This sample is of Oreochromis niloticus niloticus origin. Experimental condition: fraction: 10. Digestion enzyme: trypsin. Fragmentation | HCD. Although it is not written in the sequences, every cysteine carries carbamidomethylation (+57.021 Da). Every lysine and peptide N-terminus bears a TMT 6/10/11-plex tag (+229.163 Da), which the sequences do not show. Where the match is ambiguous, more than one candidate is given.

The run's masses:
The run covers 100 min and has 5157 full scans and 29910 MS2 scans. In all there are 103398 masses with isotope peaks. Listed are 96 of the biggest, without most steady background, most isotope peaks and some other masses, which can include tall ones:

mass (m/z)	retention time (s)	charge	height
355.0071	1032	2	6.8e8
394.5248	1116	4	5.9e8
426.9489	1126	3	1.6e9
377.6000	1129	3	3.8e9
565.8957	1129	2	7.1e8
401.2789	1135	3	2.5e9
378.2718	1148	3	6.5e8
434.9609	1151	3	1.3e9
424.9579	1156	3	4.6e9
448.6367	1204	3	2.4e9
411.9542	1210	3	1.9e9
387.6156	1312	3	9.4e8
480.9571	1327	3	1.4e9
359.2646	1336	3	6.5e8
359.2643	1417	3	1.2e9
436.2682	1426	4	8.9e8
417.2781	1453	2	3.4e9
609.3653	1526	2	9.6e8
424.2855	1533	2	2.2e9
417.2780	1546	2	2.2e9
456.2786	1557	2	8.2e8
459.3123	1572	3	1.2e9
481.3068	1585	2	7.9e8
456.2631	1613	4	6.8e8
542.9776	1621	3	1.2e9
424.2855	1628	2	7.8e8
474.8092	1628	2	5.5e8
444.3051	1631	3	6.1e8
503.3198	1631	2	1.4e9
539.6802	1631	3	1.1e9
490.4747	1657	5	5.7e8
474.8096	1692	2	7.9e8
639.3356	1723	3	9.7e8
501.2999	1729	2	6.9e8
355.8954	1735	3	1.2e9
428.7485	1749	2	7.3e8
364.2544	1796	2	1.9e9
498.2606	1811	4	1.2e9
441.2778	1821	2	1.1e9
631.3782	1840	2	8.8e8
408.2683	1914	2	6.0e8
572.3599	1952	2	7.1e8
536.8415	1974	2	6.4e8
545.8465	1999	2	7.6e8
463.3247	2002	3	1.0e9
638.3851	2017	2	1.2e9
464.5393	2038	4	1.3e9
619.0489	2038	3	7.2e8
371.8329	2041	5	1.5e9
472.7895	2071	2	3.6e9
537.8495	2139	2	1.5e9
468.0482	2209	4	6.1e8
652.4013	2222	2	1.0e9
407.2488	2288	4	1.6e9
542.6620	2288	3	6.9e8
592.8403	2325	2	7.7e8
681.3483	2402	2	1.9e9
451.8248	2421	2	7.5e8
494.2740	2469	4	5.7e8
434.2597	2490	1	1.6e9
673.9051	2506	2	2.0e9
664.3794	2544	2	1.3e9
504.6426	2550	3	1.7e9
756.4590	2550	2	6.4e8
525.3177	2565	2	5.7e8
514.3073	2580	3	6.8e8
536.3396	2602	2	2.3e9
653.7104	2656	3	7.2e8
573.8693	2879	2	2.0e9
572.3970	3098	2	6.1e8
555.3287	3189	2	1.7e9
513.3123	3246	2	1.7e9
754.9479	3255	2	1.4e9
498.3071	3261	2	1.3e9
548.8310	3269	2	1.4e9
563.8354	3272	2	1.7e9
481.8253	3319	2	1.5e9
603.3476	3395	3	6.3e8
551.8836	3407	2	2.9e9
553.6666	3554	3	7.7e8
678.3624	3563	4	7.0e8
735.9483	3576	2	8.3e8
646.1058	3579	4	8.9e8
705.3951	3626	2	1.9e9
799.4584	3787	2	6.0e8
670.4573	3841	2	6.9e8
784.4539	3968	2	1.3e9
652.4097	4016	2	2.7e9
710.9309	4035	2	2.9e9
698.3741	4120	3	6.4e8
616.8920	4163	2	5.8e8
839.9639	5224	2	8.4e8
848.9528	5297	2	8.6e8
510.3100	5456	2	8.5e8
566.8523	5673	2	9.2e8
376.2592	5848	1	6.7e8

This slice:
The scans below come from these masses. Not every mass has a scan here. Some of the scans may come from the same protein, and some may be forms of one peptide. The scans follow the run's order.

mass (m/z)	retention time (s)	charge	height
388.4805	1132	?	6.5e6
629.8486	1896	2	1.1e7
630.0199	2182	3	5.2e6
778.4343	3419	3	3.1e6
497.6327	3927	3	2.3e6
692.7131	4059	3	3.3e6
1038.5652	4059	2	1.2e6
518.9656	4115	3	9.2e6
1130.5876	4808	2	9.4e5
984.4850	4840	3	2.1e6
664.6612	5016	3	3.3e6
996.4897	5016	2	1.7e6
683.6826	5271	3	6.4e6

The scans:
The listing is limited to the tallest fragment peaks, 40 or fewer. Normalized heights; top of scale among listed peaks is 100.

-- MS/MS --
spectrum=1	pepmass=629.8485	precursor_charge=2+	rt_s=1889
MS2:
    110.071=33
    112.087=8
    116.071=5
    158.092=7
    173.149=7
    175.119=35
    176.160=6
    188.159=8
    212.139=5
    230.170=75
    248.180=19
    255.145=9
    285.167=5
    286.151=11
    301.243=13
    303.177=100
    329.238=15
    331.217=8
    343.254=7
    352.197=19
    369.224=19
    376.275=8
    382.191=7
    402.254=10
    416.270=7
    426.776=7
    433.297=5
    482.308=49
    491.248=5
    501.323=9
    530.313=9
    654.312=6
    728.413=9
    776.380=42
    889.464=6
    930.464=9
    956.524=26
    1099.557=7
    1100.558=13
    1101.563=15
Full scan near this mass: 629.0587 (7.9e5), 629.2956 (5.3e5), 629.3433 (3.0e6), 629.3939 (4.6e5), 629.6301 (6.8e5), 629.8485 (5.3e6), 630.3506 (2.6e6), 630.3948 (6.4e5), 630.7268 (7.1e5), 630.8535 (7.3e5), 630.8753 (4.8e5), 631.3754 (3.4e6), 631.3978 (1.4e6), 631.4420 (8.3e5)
Candidate sequences:
1. VSGGPTLDQR, very high
Protein: Eukaryotic translation initiation factor 3 subunit L (EIF3L, A0A669EH63)
Annotation: y1 at 175.12, y2 at 303.18, y9 at 930.46, b1 at 329.24, b2 at 416.27, b4 at 530.31, b6 at 728.41, b8 at 956.52, y1-NH3 at 158.09, y2-H2O at 285.17, y2-NH3 at 286.15, a1 at 301.24, immonium R-NH3 at 112.09, intact tag at 230.17

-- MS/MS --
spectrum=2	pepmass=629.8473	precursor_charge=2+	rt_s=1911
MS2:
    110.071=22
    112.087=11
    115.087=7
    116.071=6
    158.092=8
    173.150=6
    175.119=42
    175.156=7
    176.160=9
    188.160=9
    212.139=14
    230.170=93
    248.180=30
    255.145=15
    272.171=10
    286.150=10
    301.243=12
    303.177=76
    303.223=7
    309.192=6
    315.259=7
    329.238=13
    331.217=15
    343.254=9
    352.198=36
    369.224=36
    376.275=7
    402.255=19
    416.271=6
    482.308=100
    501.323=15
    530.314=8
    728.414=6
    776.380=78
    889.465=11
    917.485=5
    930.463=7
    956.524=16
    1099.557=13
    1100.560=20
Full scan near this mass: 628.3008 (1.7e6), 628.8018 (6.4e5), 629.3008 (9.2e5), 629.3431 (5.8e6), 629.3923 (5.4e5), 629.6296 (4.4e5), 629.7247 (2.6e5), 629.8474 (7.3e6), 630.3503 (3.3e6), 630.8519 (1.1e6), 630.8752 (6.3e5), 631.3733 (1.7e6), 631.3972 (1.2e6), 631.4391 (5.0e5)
Same precursor as scan 1 and at about the same time. The peaks in common include scan 1's b1, b2, b4, b6, b8, y1, y2 and y9.
Candidate sequences:
1. VSGGPTLDQR, high
Protein: Eukaryotic translation initiation factor 3 subunit L (EIF3L, A0A669EH63)
Annotation: y1 at 175.12, y2 at 303.18, y9 at 930.46, b1 at 329.24, b2 at 416.27, b4 at 530.31, b6 at 728.41, b8 at 956.52, y1-NH3 at 158.09, y2-NH3 at 286.15, a1 at 301.24, immonium R-NH3 at 112.09, intact tag at 230.17
Probably co-isolated: TAVCDIPPR (2+), giving y2 at 272.17, y3 at 369.22, b2 at 402.26, y4 at 482.31, b3 at 501.32, b5 at 776.38, b6 at 889.47

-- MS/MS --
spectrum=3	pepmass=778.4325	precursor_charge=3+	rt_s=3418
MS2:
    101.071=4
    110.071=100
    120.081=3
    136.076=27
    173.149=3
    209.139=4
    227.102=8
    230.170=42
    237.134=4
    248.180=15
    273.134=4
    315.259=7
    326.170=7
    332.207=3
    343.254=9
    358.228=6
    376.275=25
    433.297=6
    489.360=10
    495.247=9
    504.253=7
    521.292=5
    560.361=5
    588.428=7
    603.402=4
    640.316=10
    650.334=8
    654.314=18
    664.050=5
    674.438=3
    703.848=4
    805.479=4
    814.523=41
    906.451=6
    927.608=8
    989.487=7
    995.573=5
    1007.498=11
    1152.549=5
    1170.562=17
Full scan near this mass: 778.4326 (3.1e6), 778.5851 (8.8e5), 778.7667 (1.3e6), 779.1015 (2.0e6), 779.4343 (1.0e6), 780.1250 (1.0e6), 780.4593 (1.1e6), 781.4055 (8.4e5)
Candidate sequences:
1. QYEQQTYHVIPEVIK, very high
Protein: Eukaryotic translation initiation factor 3 subunit L (EIF3L, A0A669EH63)
Annotation: y1 at 376.28, y2 at 489.36, y3 at 588.43, y5 at 814.52, y6 at 927.61, b1 at 358.23, b2 at 521.29, b3 at 650.33, b5 at 906.45, b6 at 1007.50, b7 at 1170.56, b8++ at 654.31, b9++ at 703.85, b6-H2O at 989.49, b7-H2O at 1152.55, int. HV-CO at 209.14, int. PE at 227.10, int. HV at 237.13, int. PEV at 326.17, immonium Q at 101.07, immonium H at 110.07, immonium Y at 136.08, intact tag at 230.17

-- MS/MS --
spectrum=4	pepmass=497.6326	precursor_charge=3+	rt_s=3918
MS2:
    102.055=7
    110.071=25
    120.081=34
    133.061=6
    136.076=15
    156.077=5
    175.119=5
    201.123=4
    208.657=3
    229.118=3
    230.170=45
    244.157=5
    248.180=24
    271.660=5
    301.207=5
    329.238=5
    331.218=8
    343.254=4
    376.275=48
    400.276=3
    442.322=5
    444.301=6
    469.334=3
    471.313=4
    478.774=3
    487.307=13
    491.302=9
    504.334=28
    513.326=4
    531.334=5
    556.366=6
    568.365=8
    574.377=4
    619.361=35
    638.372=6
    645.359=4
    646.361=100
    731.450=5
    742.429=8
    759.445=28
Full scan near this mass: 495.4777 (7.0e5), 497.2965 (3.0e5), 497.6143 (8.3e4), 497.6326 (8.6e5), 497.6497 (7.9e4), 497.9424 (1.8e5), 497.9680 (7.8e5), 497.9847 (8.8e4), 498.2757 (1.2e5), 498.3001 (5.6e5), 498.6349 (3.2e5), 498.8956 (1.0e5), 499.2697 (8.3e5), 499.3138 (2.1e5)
Candidate sequences:
1. TISDLIDQK, very high
Protein: Eukaryotic translation initiation factor 3 subunit L (EIF3L, A0A669EH63)
Annotation: y1 at 376.28, y2 at 504.33, y3 at 619.36, b1 at 331.22, b2 at 444.30, b3 at 531.33, b4 at 646.36, b5 at 759.45, y2-NH3 at 487.31, y2-NH3++ at 244.16, b3-H2O at 513.33, a5 at 731.45, int. IS at 201.12, int. DL at 229.12, intact tag at 230.17

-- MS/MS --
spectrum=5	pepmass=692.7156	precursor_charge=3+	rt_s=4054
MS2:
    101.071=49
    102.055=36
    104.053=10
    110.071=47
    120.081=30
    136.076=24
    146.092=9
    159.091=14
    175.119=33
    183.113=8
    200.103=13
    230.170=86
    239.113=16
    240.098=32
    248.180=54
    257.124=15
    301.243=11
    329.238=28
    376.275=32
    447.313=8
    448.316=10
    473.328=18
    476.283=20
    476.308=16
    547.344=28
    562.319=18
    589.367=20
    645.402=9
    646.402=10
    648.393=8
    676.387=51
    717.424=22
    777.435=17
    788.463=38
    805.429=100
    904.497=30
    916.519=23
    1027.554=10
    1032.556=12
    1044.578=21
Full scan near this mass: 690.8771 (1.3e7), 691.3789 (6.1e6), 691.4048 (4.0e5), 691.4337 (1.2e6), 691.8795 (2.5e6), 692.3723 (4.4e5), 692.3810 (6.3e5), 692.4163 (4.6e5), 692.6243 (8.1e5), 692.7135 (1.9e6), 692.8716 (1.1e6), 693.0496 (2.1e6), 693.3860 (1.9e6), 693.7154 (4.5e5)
Candidate sequences:
1. VFAEEVQQQAQLSTIR, very high
Protein: Eukaryotic translation initiation factor 3 subunit L (EIF3L, A0A669EH63)
Annotation: y1 at 175.12, y4 at 476.28, y5 at 589.37, y6 at 717.42, y7 at 788.46, y8 at 916.52, y9 at 1044.58, b1 at 329.24, b2 at 476.31, b3 at 547.34, b4 at 676.39, b5 at 805.43, b6 at 904.50, b7 at 1032.56, y9-NH3 at 1027.55, a1 at 301.24, a2 at 448.32, a4 at 648.39, a5 at 777.44, int. QA at 200.10, int. QQ at 257.12, immonium Q at 101.07, immonium E at 102.06, immonium F at 120.08, intact tag at 230.17

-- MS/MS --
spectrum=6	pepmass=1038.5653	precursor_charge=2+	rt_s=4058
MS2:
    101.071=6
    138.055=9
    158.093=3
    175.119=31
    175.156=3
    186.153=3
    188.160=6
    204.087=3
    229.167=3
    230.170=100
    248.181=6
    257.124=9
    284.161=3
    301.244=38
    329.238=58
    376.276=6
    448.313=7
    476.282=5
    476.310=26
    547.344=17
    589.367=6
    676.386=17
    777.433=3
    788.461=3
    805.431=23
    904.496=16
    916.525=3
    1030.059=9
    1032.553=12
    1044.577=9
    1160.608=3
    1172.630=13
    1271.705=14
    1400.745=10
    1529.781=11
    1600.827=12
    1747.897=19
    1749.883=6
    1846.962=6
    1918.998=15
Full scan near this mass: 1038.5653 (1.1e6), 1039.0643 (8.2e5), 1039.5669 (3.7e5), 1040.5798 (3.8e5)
Same neutral mass as scan 5, at another charge and at about the same time. The peaks in common include scan 5's b6, b7, y1, y4, y5, y7, y8 and y9.
Candidate sequences:
1. VFAEEVQQQAQLSTIR, very high
Protein: Eukaryotic translation initiation factor 3 subunit L (EIF3L, A0A669EH63)
Annotation: y1 at 175.12, y4 at 476.28, y5 at 589.37, y7 at 788.46, y8 at 916.53, y9 at 1044.58, y10 at 1172.63, y11 at 1271.71, y12 at 1400.75, y13 at 1529.78, y15 at 1747.90, b1 at 329.24, b2 at 476.31, b3 at 547.34, b4 at 676.39, b5 at 805.43, b6 at 904.50, b7 at 1032.55, b8 at 1160.61, y1-NH3 at 158.09, a1 at 301.24, a2 at 448.31, a5 at 777.43, prec-NH3++ at 1030.06, int. QQ at 257.12, immonium Q at 101.07, intact tag at 230.17

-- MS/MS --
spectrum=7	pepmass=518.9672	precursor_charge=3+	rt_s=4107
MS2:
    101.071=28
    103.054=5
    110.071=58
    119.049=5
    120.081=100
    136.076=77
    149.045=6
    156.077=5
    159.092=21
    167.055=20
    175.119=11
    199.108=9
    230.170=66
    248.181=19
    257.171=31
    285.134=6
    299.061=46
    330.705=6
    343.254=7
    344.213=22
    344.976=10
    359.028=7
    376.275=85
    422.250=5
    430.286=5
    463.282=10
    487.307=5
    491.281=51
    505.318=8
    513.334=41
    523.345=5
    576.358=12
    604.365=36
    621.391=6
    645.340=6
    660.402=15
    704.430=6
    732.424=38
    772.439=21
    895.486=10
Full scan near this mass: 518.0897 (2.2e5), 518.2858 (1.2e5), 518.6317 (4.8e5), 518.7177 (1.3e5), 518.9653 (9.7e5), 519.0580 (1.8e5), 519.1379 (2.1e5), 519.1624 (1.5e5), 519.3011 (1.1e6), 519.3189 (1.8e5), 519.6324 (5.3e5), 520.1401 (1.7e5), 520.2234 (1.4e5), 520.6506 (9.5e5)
Candidate sequences:
1. NFLQYFHK, very high
Protein: Eukaryotic translation initiation factor 3 subunit L (EIF3L, A0A669EH63)
Annotation: y1 at 376.28, y2 at 513.33, y2++ at 257.17, y3 at 660.40, y3++ at 330.71, b1 at 344.21, b2 at 491.28, b3 at 604.37, b4 at 732.42, b5 at 895.49, a2 at 463.28, a4 at 704.43, int. FH at 285.13, immonium Q at 101.07, immonium H at 110.07, immonium F at 120.08, immonium Y at 136.08, intact tag at 230.17

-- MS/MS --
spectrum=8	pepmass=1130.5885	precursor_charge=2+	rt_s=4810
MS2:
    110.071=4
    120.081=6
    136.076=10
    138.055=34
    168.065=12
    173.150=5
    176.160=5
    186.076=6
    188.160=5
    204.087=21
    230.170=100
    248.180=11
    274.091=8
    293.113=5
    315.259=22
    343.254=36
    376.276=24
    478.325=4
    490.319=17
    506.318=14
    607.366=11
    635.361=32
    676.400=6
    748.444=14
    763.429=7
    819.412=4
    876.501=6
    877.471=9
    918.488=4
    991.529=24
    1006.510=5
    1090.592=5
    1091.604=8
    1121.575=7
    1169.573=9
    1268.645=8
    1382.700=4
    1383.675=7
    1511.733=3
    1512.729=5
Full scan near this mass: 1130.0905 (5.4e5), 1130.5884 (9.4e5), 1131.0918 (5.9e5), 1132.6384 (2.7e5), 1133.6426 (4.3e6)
Candidate sequences:
1. IYEIQDVYENSWNK via the M+1 peak, very high
Protein: Eukaryotic translation initiation factor 3 subunit L (EIF3L, A0A669EH63)
Annotation: y1 at 376.28, y2 at 490.32, y3 at 676.40, y4 at 763.43, y5 at 877.47, y6 at 1006.51, y7 at 1169.57, y8 at 1268.65, y9 at 1383.68, y10 at 1511.73, b1 at 343.25, b2 at 506.32, b3 at 635.36, b4 at 748.44, b5 at 876.50, b6 at 991.53, b7 at 1090.59, b9 at 1382.70, a1 at 315.26, a2 at 478.33, a3 at 607.37, prec-NH3++ at 1121.58, int. YE at 293.11, immonium Y at 136.08, intact tag at 230.17, b7 M+1 at 1091.60, y10 M+1 at 1512.73

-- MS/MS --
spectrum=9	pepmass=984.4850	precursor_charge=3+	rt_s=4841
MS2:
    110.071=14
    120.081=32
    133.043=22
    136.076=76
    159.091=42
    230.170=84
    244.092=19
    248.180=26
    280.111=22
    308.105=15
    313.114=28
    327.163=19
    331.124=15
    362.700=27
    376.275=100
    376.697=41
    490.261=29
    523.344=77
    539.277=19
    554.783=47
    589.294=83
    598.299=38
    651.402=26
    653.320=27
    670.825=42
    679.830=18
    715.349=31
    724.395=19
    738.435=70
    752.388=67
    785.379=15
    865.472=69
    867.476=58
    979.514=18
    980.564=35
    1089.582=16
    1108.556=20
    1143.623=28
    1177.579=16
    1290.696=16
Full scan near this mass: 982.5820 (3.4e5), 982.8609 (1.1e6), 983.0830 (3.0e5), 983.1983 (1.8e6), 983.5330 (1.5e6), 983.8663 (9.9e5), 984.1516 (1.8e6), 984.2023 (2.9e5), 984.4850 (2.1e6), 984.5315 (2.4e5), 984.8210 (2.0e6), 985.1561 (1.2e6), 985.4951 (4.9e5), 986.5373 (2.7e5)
Candidate sequences:
1. HGDNVINESYAACFYLESQFK via the M+1 peak, high
Protein: Glutathione S-transferase rho (LOC109194248, A0A669BTL8)
Annotation: y1 at 376.28, y2 at 523.34, y3 at 651.40, y4 at 738.44, y5 at 867.48, y6 at 980.56, y7 at 1143.62, y8 at 1290.70, b3 at 539.28, b4 at 653.32, b4++ at 327.16, b5 at 752.39, b5++ at 376.70, b6 at 865.47, b7 at 979.51, b7++ at 490.26, b8 at 1108.56, b8++ at 554.78, b9++ at 598.30, b10++ at 679.83, b11++ at 715.35, b9-H2O at 1177.58, b9-H2O++ at 589.29, b10-H2O++ at 670.83, a5 at 724.40, int. NE at 244.09, int. CF-CO at 280.11, int. CF at 308.11, int. NES-H2O at 313.11, int. NES at 331.12, immonium H at 110.07, immonium F at 120.08, immonium C(cam) at 133.04, immonium Y at 136.08, intact tag at 230.17

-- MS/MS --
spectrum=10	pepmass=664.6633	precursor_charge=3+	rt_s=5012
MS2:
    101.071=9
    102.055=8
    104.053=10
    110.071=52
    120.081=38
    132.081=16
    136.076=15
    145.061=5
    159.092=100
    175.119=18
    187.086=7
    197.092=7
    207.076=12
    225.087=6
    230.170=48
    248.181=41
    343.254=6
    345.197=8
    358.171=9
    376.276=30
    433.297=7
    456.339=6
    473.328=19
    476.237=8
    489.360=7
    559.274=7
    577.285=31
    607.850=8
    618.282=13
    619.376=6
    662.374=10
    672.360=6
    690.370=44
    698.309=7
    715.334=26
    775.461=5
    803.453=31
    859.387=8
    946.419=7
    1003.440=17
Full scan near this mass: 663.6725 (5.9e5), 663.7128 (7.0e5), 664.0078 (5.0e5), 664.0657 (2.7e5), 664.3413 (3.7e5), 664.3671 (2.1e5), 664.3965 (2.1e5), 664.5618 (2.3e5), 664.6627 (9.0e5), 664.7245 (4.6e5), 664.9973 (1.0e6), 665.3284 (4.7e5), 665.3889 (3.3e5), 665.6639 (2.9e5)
Candidate sequences:
1. DMTLLWGSGSPPCWR, very high
Protein: a variant or close relative of Glutathione S-transferase rho (LOC109194248, A0A669BTL8)
Annotation: y1 at 175.12, y4 at 618.28, y5 at 715.33, y5++ at 358.17, y7 at 859.39, y8 at 946.42, y9 at 1003.44, b1 at 345.20, b2 at 476.24, b3 at 577.29, b4 at 690.37, b5 at 803.45, y5-NH3 at 698.31, b3-H2O at 559.27, b4-H2O at 672.36, a4 at 662.37, a5 at 775.46, int. GS at 145.06, immonium M at 104.05, immonium W at 159.09, intact tag at 230.17

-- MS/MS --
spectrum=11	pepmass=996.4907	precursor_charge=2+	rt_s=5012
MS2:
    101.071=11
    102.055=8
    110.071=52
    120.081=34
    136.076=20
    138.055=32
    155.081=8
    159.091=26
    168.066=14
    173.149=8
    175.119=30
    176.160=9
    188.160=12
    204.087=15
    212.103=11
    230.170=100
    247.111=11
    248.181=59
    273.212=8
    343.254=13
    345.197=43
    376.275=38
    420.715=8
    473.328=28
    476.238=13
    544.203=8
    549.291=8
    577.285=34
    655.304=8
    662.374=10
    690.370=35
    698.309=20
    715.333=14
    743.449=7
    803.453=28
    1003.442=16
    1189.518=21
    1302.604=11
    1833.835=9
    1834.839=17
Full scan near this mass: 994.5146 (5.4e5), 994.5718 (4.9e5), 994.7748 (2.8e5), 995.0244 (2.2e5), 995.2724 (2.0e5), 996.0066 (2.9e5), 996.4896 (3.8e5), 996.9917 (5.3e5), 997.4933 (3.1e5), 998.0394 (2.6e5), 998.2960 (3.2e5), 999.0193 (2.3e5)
Same neutral mass as scan 10, in a different charge state and at about the same time. Shared peaks include that scan's b1, b2, b3, b4, b5, y1, y5 and y9.
Candidate sequences:
1. DMTLLWGSGSPPCWR, very high
Protein: a variant or close relative of Glutathione S-transferase rho (LOC109194248, A0A669BTL8)
Annotation: y1 at 175.12, y5 at 715.33, y9 at 1003.44, y10 at 1189.52, y11 at 1302.60, b1 at 345.20, b2 at 476.24, b3 at 577.29, b4 at 690.37, b5 at 803.45, y5-NH3 at 698.31, a3 at 549.29, a4 at 662.37, immonium W at 159.09, intact tag at 230.17

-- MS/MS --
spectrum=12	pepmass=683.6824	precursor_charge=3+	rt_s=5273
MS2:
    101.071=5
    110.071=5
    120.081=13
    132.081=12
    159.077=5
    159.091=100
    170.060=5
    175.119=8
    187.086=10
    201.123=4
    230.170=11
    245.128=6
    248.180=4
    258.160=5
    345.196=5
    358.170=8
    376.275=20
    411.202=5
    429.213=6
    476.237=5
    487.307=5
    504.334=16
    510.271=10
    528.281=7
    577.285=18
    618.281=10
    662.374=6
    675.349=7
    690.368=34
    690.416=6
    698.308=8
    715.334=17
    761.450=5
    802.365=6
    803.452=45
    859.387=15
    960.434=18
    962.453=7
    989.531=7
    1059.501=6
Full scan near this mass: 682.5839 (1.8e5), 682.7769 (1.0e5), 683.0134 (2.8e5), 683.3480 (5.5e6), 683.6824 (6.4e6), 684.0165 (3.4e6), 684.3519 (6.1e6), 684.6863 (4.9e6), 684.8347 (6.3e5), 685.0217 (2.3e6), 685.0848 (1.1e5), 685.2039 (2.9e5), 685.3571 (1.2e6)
Candidate sequences:
1. DMTLLWVTGSPPCWR via the M+1 peak, very high
Protein: a variant or close relative of Glutathione S-transferase rho (LOC109194248, A0A669BTL8)
Annotation: y1 at 175.12, y4 at 618.28, y5 at 715.33, y5++ at 358.17, y6 at 802.37, y7 at 859.39, y8 at 960.43, y9 at 1059.50, b1 at 345.20, b2 at 476.24, b3 at 577.29, b4 at 690.37, b5 at 803.45, b6 at 989.53, y5-NH3 at 698.31, a4 at 662.37, int. TG at 159.08, int. VT at 201.12, immonium W at 159.09, intact tag at 230.17

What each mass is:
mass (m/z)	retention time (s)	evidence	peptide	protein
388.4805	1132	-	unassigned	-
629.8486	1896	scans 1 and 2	VSGGPTLDQR	EIF3L
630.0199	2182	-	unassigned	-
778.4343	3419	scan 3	QYEQQTYHVIPEVIK	EIF3L
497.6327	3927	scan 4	TISDLIDQK	EIF3L
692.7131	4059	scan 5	VFAEEVQQQAQLSTIR	EIF3L
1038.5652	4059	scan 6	VFAEEVQQQAQLSTIR	EIF3L
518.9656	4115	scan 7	NFLQYFHK	EIF3L
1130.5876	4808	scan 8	IYEIQDVYENSWNK via the M+1 peak	EIF3L
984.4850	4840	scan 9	HGDNVINESYAACFYLESQFK via the M+1 peak	Glutathione S-transferase rho (A0A669BTL8)
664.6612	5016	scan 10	DMTLLWGSGSPPCWR	a variant or close relative of Glutathione S-transferase rho (A0A669BTL8)
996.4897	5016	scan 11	DMTLLWGSGSPPCWR	a variant or close relative of Glutathione S-transferase rho (A0A669BTL8)
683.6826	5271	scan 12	DMTLLWVTGSPPCWR via the M+1 peak	a variant or close relative of Glutathione S-transferase rho (A0A669BTL8)

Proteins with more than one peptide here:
- Scans 1, 2, 3, 4, 5, 6, 7 and 8: 6 peptides of Eukaryotic translation initiation factor 3 subunit L (EIF3L, A0A669EH63). These scans cover residues 61-106, 149-158 and 451-466 of its 580 residues.
- Scans 9, 10, 11 and 12: 3 peptides of Glutathione S-transferase rho (LOC109194248, A0A669BTL8) or of its close relatives.